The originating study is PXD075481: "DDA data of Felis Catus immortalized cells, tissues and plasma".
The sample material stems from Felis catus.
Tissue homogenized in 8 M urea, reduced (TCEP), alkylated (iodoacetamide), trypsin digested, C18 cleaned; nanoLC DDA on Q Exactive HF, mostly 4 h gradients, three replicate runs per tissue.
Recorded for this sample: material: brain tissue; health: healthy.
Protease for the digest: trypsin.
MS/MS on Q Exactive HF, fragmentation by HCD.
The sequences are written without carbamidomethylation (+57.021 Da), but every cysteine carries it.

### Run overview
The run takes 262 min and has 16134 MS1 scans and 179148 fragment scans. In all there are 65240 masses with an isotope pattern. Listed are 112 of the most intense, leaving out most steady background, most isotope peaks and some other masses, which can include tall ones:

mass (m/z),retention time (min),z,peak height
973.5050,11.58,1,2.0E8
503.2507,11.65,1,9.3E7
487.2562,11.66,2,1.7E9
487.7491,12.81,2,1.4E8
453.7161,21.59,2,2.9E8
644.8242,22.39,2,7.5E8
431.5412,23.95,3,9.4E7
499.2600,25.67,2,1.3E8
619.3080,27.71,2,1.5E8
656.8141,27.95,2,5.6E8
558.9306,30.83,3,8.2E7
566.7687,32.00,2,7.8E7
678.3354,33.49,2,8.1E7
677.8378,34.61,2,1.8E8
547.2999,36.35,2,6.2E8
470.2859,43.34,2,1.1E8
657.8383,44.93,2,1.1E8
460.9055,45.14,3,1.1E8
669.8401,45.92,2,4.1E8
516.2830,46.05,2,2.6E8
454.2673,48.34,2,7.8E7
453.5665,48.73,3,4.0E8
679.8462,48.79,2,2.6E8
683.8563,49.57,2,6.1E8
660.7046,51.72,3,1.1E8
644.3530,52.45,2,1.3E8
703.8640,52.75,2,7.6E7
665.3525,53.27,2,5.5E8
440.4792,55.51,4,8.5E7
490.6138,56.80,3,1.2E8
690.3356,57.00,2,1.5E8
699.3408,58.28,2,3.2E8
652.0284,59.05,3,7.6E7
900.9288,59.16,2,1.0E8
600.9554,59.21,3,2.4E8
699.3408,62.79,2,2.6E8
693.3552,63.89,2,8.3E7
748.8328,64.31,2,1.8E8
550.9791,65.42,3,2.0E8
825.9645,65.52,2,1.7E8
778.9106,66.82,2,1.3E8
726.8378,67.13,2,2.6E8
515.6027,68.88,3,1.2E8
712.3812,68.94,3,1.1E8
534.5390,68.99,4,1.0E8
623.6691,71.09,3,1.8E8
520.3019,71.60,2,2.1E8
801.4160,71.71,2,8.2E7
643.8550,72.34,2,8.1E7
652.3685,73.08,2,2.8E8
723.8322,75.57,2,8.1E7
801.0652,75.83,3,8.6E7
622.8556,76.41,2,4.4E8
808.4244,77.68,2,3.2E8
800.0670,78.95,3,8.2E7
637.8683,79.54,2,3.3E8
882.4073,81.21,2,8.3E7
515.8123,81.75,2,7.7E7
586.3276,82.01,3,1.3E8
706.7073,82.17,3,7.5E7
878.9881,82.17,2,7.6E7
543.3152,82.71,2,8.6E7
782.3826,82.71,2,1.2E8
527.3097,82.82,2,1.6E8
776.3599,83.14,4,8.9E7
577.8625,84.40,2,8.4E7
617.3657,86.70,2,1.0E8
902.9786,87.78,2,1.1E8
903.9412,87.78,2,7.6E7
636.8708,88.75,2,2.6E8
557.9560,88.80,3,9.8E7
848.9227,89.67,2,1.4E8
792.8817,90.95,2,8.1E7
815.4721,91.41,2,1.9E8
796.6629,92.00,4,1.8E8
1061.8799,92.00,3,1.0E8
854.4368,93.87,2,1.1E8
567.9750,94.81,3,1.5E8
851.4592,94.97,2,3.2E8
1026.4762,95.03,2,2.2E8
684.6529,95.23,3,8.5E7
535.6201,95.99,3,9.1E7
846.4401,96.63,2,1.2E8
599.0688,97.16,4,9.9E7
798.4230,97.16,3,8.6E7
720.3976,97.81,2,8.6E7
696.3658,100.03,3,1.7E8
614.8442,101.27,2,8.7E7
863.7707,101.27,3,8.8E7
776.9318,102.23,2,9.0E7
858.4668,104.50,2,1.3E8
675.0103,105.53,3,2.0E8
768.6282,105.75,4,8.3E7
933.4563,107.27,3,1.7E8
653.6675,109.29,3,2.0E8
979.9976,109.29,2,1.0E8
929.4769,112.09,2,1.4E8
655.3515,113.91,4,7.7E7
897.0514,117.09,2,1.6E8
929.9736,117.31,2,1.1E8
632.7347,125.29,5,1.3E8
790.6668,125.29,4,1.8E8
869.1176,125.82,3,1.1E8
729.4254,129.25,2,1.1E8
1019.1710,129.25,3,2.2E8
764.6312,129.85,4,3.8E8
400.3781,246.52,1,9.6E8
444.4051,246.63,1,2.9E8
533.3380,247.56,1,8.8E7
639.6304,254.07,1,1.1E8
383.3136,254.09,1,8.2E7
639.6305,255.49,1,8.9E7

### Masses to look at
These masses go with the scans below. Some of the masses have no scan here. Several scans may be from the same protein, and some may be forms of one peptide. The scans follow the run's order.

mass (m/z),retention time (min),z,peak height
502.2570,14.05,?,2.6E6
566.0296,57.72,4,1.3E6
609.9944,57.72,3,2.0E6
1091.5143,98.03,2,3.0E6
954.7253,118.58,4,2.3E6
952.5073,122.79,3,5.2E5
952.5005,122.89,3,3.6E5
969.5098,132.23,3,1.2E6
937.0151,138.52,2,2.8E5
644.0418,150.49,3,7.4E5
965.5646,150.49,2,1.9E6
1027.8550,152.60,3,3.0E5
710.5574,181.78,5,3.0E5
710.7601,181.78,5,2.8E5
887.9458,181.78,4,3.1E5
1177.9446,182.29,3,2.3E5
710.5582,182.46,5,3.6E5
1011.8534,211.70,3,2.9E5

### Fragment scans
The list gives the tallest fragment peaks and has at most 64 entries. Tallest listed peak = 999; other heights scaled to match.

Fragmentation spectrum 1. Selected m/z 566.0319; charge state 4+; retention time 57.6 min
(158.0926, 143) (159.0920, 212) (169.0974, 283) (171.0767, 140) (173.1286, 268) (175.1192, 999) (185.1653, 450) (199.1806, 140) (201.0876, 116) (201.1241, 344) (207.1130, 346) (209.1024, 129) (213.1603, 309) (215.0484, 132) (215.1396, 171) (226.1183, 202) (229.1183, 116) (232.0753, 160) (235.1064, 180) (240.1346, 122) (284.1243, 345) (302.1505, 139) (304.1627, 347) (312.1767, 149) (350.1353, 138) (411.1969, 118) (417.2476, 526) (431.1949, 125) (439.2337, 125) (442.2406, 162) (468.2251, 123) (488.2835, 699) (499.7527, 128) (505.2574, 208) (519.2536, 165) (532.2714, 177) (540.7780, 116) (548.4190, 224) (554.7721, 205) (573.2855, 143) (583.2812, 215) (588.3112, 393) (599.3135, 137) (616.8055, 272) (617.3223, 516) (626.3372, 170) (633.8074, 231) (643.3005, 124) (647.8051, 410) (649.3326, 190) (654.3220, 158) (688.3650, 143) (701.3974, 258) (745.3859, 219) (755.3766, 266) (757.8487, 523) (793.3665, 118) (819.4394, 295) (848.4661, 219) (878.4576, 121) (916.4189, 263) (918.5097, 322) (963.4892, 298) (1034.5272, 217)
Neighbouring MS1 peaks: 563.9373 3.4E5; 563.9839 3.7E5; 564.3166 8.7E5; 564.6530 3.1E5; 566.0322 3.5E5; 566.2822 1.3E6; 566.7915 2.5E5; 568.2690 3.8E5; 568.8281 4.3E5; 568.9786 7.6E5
What each peak is: y1 +R = 175.1192, y2 +H = 312.1767, y5 +NTV = 626.3372, y6 +E = 755.3766, y7(2+) +K = 442.2406, y8(2+) +D = 499.7527, y9(2+) +F = 573.2855, y10(2+) +S = 616.8055, b4 = 411.1969, b5 +G = 468.2251, b7 +VS = 654.3220, b9 +FD = 916.4189, y1-NH3 = 158.0926, int. SFD = 350.1353
Assignment: SSVHGVSFDISFDKENTVHR (prob. 0.99)
From: Calmodulin regulated spectrin associated protein family member 2 (CAMSAP2, A0ABI7W5K7)

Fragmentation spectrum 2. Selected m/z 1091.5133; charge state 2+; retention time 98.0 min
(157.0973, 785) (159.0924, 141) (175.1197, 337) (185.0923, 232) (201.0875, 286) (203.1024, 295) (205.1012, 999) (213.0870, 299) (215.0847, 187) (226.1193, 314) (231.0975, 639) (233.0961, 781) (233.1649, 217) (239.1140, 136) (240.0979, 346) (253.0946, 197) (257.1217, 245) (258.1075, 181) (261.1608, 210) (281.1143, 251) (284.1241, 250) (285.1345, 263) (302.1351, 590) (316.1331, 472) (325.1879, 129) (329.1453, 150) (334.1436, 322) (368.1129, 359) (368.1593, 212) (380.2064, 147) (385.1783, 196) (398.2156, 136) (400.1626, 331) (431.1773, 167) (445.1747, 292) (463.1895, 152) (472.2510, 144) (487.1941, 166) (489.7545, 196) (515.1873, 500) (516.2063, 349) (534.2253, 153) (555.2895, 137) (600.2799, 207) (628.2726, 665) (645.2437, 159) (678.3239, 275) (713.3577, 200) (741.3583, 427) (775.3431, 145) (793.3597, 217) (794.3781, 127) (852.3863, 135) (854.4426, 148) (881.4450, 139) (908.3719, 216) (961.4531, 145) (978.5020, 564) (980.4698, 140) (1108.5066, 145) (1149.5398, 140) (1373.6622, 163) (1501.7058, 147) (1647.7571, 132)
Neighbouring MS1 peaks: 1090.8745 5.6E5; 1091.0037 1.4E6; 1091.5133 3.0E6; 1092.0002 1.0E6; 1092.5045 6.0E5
What each peak is: no ion series assigned
Assignment: no peptide assigned

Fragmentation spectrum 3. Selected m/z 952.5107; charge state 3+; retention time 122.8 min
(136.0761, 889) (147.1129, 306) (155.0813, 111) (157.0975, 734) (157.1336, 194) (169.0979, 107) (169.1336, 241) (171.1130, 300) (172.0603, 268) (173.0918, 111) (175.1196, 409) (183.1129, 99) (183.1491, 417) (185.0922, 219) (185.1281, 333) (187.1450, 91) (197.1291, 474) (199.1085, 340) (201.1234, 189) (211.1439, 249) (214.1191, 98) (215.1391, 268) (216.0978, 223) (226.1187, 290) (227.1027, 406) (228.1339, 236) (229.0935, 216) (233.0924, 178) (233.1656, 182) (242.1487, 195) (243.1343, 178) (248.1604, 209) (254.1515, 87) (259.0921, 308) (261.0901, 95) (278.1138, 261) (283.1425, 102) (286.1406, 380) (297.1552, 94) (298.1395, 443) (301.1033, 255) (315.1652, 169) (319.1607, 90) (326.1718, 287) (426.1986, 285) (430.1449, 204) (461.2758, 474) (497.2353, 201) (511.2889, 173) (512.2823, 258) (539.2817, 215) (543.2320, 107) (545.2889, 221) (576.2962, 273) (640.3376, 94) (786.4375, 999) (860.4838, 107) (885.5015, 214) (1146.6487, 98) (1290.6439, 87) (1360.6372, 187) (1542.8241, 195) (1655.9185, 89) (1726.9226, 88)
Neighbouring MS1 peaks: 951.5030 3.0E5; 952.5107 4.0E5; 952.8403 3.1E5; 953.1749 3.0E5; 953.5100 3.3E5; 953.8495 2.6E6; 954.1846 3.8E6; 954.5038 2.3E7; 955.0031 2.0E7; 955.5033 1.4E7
What each peak is: y1 +K = 147.1129, y3 +DG = 319.1607, y9 = 860.4838, y15 = 1542.8241, y16 +L = 1655.9185, b2 +GV = 157.0975, b3 +E = 286.1406, b6-H2O = 539.2817
Assignment: GVEITGFPEAQALGLEVFHAGTALKDGK (prob. 0.90)
From: Trifunctional purine biosynthetic protein adenosine-3 (GART, A0ABI7YY15)

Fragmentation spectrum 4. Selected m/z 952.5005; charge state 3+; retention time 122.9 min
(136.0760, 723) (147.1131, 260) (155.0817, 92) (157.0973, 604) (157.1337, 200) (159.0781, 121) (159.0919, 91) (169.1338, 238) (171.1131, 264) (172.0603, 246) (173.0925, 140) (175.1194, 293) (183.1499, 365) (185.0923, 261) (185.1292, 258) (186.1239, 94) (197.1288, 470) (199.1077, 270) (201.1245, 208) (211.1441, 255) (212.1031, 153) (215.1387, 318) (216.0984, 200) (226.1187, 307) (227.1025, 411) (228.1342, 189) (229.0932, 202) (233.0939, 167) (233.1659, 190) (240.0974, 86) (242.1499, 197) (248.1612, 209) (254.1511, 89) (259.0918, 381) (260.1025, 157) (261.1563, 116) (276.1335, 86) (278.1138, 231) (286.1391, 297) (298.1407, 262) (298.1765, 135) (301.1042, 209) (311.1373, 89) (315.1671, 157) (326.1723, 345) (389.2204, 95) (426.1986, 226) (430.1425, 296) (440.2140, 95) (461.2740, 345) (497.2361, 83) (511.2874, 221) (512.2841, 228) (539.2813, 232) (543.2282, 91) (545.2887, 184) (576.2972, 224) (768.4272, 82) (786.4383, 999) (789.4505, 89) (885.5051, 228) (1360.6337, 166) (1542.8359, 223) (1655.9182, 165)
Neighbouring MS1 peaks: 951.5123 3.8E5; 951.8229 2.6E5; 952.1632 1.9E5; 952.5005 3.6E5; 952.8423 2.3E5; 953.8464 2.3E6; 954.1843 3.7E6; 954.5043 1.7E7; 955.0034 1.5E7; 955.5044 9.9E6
Same precursor as scan 3 and at about the same time. Shared peaks include that scan's b2, b3, y1, y15 and y16.
What each peak is: y1 +K = 147.1131, y8 = 789.4505, y15 = 1542.8359, y16 +L = 1655.9182, b2 +GV = 157.0973, b3 +E = 286.1391, y2-H2O = 186.1239, b6-H2O = 539.2813
Assignment: GVEITGFPEAQALGLEVFHAGTALKDGK (prob. 0.60)
From: Trifunctional purine biosynthetic protein adenosine-3 (GART, A0ABI7YY15), if the peptide is right

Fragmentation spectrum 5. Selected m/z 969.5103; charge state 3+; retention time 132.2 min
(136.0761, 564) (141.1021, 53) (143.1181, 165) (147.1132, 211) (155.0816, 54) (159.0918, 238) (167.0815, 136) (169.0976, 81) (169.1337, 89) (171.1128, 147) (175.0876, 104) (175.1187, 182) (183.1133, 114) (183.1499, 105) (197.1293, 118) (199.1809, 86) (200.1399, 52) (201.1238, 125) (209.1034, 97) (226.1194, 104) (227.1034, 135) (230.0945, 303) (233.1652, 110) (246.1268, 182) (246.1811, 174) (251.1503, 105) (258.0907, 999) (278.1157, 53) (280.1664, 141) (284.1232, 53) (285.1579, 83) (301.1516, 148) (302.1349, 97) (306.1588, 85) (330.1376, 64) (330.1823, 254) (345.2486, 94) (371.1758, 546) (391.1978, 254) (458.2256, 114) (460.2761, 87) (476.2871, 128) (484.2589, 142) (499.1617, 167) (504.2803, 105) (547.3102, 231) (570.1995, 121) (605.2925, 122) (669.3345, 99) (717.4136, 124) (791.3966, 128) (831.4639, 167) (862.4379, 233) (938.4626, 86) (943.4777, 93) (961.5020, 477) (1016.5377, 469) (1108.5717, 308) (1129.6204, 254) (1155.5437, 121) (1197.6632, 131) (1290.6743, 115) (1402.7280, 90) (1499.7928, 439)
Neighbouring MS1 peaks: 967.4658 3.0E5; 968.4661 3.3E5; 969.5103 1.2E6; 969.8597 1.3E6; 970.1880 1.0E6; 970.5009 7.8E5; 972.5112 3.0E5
What each peak is: y1 +K = 147.1132, y2 +V = 246.1811, y3 +V = 345.2486, y4 +D = 460.2761, y5 +S = 547.3102, y7 +GI = 717.4136, y8 +N = 831.4639, y10 +GQ = 1016.5377, y11 +L = 1129.6204, y13 +CI = 1402.7280, y14 +P = 1499.7928, b2 +GL = 171.1128, b4 +YG = 391.1978, b5 +I = 504.2803, b8 +KDD = 862.4379, b9 +V = 961.5020, b10 +F = 1108.5717, b9-H2O = 943.4777, b12-H2O = 1290.6743, a2 = 143.1181, a5 = 476.2871, int. VP-CO = 169.1337, int. LS-H2O = 183.1133, int. VP = 197.1293, int. LS = 201.1238, int. PC-CO = 230.0945, int. PC = 258.0907, int. SDV-H2O = 284.1232, int. NGI = 285.1579, int. SDV = 302.1349, int. PCI = 371.1758, int. KDDV = 458.2256, int. PCIL = 484.2589, int. PCILGQ = 669.3345, imm Y = 136.0761
Assignment: GLYGIKDDVFLSVPCILGQNGISDVVK (prob. 0.99)
From: L-lactate dehydrogenase (LDHA, A0ABI7YCM0)

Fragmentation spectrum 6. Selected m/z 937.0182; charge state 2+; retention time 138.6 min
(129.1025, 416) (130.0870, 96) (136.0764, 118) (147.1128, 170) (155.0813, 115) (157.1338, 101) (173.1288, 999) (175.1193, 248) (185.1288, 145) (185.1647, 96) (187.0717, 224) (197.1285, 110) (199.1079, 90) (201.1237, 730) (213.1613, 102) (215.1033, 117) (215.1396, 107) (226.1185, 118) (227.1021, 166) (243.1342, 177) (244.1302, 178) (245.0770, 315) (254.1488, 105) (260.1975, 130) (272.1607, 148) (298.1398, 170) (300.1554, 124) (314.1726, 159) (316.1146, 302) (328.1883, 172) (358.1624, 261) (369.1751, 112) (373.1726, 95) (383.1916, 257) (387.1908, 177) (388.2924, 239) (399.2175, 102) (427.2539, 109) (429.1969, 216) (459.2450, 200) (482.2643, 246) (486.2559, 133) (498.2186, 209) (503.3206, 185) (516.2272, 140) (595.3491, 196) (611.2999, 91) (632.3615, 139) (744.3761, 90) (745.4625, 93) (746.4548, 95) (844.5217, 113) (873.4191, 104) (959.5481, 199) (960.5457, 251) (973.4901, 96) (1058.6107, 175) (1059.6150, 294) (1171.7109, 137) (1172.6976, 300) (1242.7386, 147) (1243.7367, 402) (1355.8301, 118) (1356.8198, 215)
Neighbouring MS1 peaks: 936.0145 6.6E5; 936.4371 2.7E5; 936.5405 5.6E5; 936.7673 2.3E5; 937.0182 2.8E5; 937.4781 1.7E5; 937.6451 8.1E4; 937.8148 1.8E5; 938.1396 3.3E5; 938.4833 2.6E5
What each peak is: y1 +K = 147.1128, y2 +L = 260.1975, y3 +K = 388.2924, y4 +D = 503.3206, y5 +E = 632.3615, b3 +GLT = 272.1607, b4 +D = 387.1908, b5 +E = 516.2272, y1-H2O = 129.1025, y1-NH3 = 130.0870, b3-H2O = 254.1488, b4-H2O = 369.1751, b5-H2O = 498.2186, b6-H2O = 611.2999
Assignment: GLTDELALVDVDEDKLK (prob. 0.90)
From: a variant or close relative of L-lactate dehydrogenase (LDHA, A0ABI7YCM0)

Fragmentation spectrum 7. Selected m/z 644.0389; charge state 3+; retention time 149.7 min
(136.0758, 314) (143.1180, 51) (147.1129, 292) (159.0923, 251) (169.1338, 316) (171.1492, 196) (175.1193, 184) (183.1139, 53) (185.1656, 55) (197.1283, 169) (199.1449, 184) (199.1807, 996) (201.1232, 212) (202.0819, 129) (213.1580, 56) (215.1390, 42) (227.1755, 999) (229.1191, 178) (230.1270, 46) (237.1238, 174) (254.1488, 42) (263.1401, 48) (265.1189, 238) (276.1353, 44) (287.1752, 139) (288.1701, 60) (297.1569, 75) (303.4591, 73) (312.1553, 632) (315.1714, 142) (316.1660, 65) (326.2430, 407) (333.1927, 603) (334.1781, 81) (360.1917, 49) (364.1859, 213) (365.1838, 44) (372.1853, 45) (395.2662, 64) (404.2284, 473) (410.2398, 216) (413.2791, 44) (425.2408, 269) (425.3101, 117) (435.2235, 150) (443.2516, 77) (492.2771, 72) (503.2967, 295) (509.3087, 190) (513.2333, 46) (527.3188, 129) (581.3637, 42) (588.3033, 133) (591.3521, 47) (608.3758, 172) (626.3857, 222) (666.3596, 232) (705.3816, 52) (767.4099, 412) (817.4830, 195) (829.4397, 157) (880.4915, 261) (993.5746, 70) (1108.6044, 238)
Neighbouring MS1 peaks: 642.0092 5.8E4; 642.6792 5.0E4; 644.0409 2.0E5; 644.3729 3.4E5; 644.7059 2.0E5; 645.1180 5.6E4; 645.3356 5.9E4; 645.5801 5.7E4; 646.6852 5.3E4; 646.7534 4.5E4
What each peak is: y1 +K = 147.1129, y2 +W = 333.1927, y3 +A = 404.2284, y4 +V = 503.2967, y5 +Y = 666.3596, y6 +T = 767.4099, y7 +L = 880.4915, y8 +I = 993.5746, y9 +D = 1108.6044, b2 +LL = 227.1755, b3 +V = 326.2430, b4 +V = 425.3101, b6 +SN = 626.3857, y2-NH3 = 316.1660, b6-H2O = 608.3758, a2 = 199.1807, int. PV-CO = 169.1338, int. VV-CO = 171.1492, int. LV-CO = 185.1656, int. PV = 197.1283, int. VV = 199.1449, int. DI-CO = 201.1232, int. SN = 202.0819, int. LV = 213.1580, int. LT = 215.1390, int. DI = 229.1191, int. TY-CO = 237.1238, int. YV = 263.1401, int. TY = 265.1189, int. PVD = 312.1553, int. YVA = 334.1781, int. TYV = 364.1859, int. PVDI = 425.2408, int. TYVA = 435.2235, int. DILT = 443.2516, imm Y = 136.0758, imm W = 159.0923
Assignment: LLVVSNPVDILTYVAWK (prob. 0.90); or LIVVSNPVDILTYVAWK (prob. 0.10)
Mass alone cannot separate the I and L versions.
From: L-lactate dehydrogenase (LDHA, A0ABI7YCM0)

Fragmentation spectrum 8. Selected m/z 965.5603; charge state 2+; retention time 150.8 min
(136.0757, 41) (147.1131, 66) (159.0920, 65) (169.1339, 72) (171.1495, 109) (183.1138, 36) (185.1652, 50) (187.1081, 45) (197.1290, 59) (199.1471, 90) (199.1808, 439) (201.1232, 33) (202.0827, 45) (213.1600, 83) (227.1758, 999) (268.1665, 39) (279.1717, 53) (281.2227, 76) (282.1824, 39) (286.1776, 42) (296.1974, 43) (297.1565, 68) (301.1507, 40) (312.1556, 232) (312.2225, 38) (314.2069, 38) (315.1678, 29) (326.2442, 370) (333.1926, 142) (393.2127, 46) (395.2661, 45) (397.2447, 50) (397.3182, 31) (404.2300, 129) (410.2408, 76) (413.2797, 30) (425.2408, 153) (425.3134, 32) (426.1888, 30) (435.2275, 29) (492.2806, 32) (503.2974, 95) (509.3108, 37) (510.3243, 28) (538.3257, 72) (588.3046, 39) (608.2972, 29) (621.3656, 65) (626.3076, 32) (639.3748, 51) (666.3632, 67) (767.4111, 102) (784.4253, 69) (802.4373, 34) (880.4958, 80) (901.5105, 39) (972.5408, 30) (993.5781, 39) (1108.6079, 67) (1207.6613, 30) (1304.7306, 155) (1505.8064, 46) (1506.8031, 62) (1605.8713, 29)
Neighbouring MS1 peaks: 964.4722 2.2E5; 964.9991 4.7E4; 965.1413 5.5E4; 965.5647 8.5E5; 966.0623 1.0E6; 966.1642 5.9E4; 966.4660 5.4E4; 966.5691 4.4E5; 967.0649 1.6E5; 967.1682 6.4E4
The same neutral mass as scan 7, at another charge. Shared peaks include scan 7's y2, y3, y4, y5, y6, y7, y8 and y9.
What each peak is: y1 +K = 147.1131, y2 +W = 333.1926, y3 +A = 404.2300, y4 +V = 503.2974, y5 +Y = 666.3632, y6 +T = 767.4111, y7 +L = 880.4958, y8 +I = 993.5781, y9 +D = 1108.6079, y11 +PV = 1304.7306, y13 +SN = 1505.8064, b2 +LL = 227.1758, b3 +V = 326.2442, b4 +V = 425.3134, a2 = 199.1808, a4 = 397.3182, int. PV-CO = 169.1339, int. LV-CO = 185.1652, int. VS = 187.1081, int. PV = 197.1290, int. SN = 202.0827, int. LV = 213.1600, int. VVS-H2O = 268.1665, int. VVS = 286.1776, int. VSN = 301.1507, int. PVD = 312.1556, int. PVDI = 425.2408, int. TYVA = 435.2275, int. PVDIL = 538.3257, int. PVDILT = 639.3748, imm Y = 136.0757, imm W = 159.0920, y13+i = 1506.8031
Assignment: LLVVSNPVDILTYVAWK (prob. 0.90); or LIVVSNPVDILTYVAWK (prob. 0.10)
Mass alone cannot separate the I and L versions.
From: L-lactate dehydrogenase (LDHA, A0ABI7YCM0)

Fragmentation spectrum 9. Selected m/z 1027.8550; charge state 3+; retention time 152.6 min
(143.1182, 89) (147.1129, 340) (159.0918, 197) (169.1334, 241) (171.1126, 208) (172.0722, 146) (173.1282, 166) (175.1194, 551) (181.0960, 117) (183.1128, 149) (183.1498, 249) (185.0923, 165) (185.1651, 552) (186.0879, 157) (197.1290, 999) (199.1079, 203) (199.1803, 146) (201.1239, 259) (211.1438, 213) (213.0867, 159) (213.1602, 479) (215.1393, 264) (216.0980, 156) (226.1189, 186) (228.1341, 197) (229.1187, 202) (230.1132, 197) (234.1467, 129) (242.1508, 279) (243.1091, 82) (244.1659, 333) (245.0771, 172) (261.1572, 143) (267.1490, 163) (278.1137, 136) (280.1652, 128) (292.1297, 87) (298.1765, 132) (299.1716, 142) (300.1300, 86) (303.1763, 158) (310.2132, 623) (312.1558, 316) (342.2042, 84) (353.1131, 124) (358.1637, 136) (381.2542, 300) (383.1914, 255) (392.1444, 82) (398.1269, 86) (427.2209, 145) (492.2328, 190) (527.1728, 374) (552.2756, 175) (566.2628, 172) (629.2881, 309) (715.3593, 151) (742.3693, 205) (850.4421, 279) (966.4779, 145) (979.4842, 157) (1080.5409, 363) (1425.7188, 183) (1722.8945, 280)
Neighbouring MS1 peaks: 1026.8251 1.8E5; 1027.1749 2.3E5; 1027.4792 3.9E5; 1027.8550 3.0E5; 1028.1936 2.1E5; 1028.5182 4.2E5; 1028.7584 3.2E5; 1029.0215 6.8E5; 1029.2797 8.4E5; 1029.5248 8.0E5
What each peak is: y1 +K = 147.1129, y4 +DTE = 492.2328, y5 +H = 629.2881, y6 +I = 742.3693, y12 = 1425.7188, y15 +PSI = 1722.8945, b2 +VL = 213.1602, y8-NH3 = 966.4779, a2 = 185.1651
Assignment: VLLDEFGNQIETPSIEEALQIIHDTEK (prob. 0.90)
From: Calmodulin regulated spectrin associated protein family member 2 (CAMSAP2, A0ABI7W5K7)

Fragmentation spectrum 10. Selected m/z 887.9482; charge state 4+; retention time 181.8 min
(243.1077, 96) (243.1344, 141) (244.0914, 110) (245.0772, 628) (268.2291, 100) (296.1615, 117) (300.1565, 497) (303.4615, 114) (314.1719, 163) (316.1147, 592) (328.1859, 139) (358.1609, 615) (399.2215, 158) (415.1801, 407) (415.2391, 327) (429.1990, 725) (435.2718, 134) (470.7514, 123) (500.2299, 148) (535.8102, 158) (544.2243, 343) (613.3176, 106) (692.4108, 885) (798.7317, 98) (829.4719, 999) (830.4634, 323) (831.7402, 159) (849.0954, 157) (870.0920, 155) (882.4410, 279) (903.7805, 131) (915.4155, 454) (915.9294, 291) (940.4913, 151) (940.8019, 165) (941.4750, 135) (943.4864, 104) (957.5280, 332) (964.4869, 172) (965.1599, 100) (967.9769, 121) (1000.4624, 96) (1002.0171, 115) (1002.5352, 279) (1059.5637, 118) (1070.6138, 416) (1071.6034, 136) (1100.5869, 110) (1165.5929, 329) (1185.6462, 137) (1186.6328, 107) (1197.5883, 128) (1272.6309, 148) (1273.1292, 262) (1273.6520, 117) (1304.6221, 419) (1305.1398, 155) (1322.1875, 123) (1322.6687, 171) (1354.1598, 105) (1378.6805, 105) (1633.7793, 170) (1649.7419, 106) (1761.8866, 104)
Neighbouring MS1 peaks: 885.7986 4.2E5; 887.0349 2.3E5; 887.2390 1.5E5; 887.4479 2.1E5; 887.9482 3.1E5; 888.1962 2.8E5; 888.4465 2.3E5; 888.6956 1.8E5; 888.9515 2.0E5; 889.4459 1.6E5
What each peak is: y3 +FLR = 435.2718, y6 +GSL = 692.4108, y7 +H = 829.4719, y7(2+) = 415.2391, y8 +Q = 957.5280, y9 +L = 1070.6138, y9(2+) = 535.8102, y10 +D = 1185.6462, y14 = 1633.7793, y15 +K = 1761.8866, y17(2+) +KL = 1002.0171, y18(2+) +D = 1059.5637, y20(2+) +M(ox)E = 1197.5883, y20(3+) = 798.7317, y21(3+) +V = 831.7402, y22(2+) +D = 1304.6221, y22(3+) = 870.0920, y23(2+) +V = 1354.1598, y24(3+) +L = 940.8019, y25(3+) +A = 964.4869, b3 +DLA = 300.1565, b4 +D = 415.1801, b5 +E = 544.2243, b9 = 940.4913, y8-NH3(2+) = 470.7514, y20-CH4SO(2+) = 1165.5929, y22-CH4SO(2+) = 1272.6309, int. EL = 243.1344, int. DE = 245.0772, int. ELA-H2O = 296.1615, int. ELA = 314.1719, int. ADE = 316.1147, int. LVD = 328.1859, int. DEL = 358.1609, int. ALVD = 399.2215, int. LADE = 429.1990, y22-CH4SO(2+)+i = 1273.1292
Assignment: DLADELALVDVM(ox)EDKLKGEMMDLQHGSLFLR isolated at M+1 (prob. 0.95)
From: L-lactate dehydrogenase (LDHA, A0ABI7YCM0)

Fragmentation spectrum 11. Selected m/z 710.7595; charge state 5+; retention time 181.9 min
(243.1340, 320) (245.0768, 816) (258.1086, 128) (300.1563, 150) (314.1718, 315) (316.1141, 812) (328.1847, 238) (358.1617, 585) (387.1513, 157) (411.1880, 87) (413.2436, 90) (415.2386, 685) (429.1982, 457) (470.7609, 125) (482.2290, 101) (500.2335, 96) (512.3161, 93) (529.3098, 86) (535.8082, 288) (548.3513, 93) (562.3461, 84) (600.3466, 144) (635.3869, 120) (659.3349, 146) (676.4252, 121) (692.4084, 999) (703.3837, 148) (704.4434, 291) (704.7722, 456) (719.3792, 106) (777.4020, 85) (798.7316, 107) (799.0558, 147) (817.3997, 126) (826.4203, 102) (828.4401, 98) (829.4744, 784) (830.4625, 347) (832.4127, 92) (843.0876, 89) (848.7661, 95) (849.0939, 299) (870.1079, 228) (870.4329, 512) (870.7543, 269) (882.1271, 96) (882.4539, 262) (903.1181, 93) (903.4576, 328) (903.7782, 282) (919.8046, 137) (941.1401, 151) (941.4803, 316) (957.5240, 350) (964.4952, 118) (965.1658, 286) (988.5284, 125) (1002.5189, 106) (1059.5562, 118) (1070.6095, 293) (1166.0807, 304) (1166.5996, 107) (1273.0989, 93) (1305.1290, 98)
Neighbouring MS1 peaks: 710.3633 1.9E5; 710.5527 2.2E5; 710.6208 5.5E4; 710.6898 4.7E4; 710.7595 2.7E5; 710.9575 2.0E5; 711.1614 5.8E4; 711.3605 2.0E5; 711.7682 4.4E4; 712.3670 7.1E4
What each peak is: y4 = 548.3513, y5 +S = 635.3869, y6 +G = 692.4084, y7 +H = 829.4744, y7(2+) = 415.2386, y8 +Q = 957.5240, y9 +L = 1070.6095, y9(2+) = 535.8082, y14(2+) = 817.3997, y18(2+) = 1059.5562, y20(3+) +M(ox)E = 798.7316, y23(3+) +VDV = 903.1181, y25(3+) +AL = 964.4952, b3 +DLA = 300.1563, y8-NH3(2+) = 470.7609, int. ELA = 314.1718, int. ADE = 316.1141, int. LVD = 328.1847, int. DEL = 358.1617, int. LADE = 429.1982, y23(3+)+i = 903.4576
Assignment: DLADELALVDVM(ox)EDKLKGEMMDLQHGSLFLR isolated at M+2 (prob. 0.80)
From: L-lactate dehydrogenase (LDHA, A0ABI7YCM0), if the peptide is right

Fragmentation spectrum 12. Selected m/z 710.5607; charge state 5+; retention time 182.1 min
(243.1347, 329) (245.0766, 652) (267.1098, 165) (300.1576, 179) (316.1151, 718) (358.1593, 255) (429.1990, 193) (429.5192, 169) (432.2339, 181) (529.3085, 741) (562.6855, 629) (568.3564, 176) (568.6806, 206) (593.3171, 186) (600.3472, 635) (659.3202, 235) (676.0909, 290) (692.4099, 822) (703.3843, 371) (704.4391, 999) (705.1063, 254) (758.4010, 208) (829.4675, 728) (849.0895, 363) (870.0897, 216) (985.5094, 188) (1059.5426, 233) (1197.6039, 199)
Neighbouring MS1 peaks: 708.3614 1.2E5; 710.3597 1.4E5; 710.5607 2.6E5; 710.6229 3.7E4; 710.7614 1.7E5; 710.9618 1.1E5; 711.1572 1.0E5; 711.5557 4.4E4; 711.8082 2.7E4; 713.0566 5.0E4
What each peak is: y6 = 692.4099, y7 +H = 829.4675, y10(2+) +DLQ = 593.3171, y18(2+) = 1059.5426, y22(3+) = 870.0897, b3 +DLA = 300.1576, int. ADE = 316.1151, int. DEL = 358.1593, int. LADE = 429.1990
Assignment: DLADELALVDVM(ox)EDKLKGEMMDLQHGSLFLR isolated at M+1 (prob. 0.35); or DLADELALVDVMEDKLKGEMM(ox)DLQHGSLFLR isolated at M+1 (prob. 0.15); or DLADELALVDVMEDKLKGEM(ox)MDLQHGSLFLR isolated at M+1 (prob. 0.10)
The fragments leave the site open.
From: L-lactate dehydrogenase (LDHA, A0ABI7YCM0), if the peptide is right

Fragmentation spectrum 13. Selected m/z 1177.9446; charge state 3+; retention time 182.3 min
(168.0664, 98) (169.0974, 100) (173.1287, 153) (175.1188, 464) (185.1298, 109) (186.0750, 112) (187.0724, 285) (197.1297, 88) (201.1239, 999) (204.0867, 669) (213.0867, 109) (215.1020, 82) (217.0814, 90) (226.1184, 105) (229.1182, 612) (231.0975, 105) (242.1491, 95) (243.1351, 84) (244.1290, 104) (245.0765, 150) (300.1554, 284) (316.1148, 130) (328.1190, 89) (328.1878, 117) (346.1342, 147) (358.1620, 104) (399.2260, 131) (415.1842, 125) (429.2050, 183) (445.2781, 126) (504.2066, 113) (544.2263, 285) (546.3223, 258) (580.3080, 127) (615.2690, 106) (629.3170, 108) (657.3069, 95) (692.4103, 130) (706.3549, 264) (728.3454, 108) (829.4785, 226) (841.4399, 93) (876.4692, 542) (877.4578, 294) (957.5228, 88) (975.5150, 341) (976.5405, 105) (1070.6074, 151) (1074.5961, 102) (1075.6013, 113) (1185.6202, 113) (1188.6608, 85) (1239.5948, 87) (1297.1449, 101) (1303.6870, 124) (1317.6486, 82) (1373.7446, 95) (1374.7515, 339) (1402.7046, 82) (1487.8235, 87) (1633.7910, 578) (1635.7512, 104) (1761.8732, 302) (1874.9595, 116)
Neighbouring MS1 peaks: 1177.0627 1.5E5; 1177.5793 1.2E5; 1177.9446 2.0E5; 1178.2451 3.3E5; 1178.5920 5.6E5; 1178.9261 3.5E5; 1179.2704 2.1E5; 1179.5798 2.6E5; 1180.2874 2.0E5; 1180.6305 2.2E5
What each peak is: y1 +R = 175.1188, y6 = 692.4103, y7 +H = 829.4785, y8 +Q = 957.5228, y9 +L = 1070.6074, y10 +D = 1185.6202, y14 = 1633.7910, y15 +K = 1761.8732, y16 +L = 1874.9595, y24(2+) = 1402.7046, b2 +DL = 229.1182, b3 +A = 300.1554, b4 +D = 415.1842, b5 +E = 544.2263, b6 +L = 657.3069, b7 +A = 728.3454, b8 +L = 841.4399, a2 = 201.1239, a6 = 629.3170, int. LA = 185.1298, int. AD = 187.0724, int. VD = 215.1020, int. DE-CO = 217.0814, int. LQ = 242.1491, int. EL = 243.1351, int. DK = 244.1290, int. DE = 245.0765, int. ADE = 316.1148, int. LVD = 328.1878, int. DEL = 358.1620, int. ALVD = 399.2260
Assignment: DLADELALVDVMEDKLKGEMMDLQHGSLFLR (prob. 0.99)
From: L-lactate dehydrogenase (LDHA, A0ABI7YCM0)

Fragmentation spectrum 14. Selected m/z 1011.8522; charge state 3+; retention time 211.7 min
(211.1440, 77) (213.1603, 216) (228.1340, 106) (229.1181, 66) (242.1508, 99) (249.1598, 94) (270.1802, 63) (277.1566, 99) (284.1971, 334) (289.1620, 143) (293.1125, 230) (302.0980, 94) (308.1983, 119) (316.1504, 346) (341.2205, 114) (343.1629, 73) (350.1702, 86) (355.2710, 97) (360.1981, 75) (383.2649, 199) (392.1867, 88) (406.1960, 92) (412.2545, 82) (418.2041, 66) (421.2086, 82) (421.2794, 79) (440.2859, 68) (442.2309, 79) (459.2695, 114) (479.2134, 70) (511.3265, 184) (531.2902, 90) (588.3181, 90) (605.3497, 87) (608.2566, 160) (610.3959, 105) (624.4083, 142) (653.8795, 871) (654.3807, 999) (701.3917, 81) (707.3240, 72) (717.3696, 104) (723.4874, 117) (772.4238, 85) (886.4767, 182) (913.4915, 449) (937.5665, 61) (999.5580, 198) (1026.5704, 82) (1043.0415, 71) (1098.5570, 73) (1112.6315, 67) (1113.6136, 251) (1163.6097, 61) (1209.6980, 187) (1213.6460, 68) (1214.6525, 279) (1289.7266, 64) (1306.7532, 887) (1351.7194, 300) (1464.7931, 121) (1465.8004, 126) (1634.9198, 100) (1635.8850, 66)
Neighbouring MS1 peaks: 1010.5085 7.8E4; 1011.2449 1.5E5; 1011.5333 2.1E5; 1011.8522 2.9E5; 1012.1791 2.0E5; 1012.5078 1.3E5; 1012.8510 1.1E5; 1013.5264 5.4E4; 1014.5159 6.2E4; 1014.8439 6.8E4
What each peak is: y2 +NR = 289.1620, y3 +E = 418.2041, y4 +L = 531.2902, y5 +W = 717.3696, y7 +PV = 913.4915, y8 +L = 1026.5704, y9 +S = 1113.6136, y10 +T = 1214.6525, y11 +H = 1351.7194, y12 +L = 1464.7931, y14 +GL = 1634.9198, y18(2+) = 1043.0415, y20(2+) +IQ = 1163.6097, b3 +SDL = 316.1504, b4 +Y = 479.2134, b5 +E = 608.2566, b6 +V = 707.3240, y19-NH3(2+) = 1098.5570, int. GLL = 284.1971, int. VIQ = 341.2205, int. LYE = 406.1960, y12+i = 1465.8004
Assignment: SDLYEVIQSTFDGLLHTSLPVWLENR isolated at M+1 (prob. 0.85)
From: Trifunctional purine biosynthetic protein adenosine-3 (GART, A0ABI7YY15)

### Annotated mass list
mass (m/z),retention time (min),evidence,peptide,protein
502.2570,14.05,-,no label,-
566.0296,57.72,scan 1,SSVHGVSFDISFDKENTVHR,CAMSAP2
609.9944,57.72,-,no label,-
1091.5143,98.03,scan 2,no label,-
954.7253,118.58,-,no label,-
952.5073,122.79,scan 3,GVEITGFPEAQALGLEVFHAGTALKDGK,GART
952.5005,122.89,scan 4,GVEITGFPEAQALGLEVFHAGTALKDGK (uncertain),"GART, if the peptide is right"
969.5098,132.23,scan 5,GLYGIKDDVFLSVPCILGQNGISDVVK,LDHA
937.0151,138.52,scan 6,GLTDELALVDVDEDKLK,a variant or close relative of LDHA
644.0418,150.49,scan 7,LLVVSNPVDILTYVAWK,LDHA
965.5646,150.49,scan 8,LLVVSNPVDILTYVAWK,LDHA
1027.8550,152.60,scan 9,VLLDEFGNQIETPSIEEALQIIHDTEK,CAMSAP2
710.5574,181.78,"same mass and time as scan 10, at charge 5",DLADELALVDVM(ox)EDKLKGEMMDLQHGSLFLR isolated at M+1,LDHA
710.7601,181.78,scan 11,DLADELALVDVM(ox)EDKLKGEMMDLQHGSLFLR isolated at M+2 (uncertain),"LDHA, if the peptide is right"
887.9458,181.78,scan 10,DLADELALVDVM(ox)EDKLKGEMMDLQHGSLFLR isolated at M+1,LDHA
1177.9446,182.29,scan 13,DLADELALVDVMEDKLKGEMMDLQHGSLFLR,LDHA
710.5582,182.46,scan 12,DLADELALVDVM(ox)EDKLKGEMMDLQHGSLFLR isolated at M+1 (only a guess),"LDHA, if the peptide is right"
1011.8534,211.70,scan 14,SDLYEVIQSTFDGLLHTSLPVWLENR isolated at M+1,GART

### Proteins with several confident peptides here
- Scans 1 and 9: 2 peptides of Calmodulin regulated spectrin associated protein family member 2 (CAMSAP2, A0ABI7W5K7). These scans cover residues 435-454 and 541-567 of its 1500 residues.
- Scans 3 and 14: 2 peptides of Trifunctional purine biosynthetic protein adenosine-3 (GART, A0ABI7YY15). These scans cover residues 307-332 and 351-378 of its 1009 residues. Scan 4 may belong here too.
- Scans 5, 6, 7, 8, 10 and 13: 4 peptides of L-lactate dehydrogenase (LDHA, A0ABI7YCM0) or of its close relatives. Scans 11 and 12 may belong here too.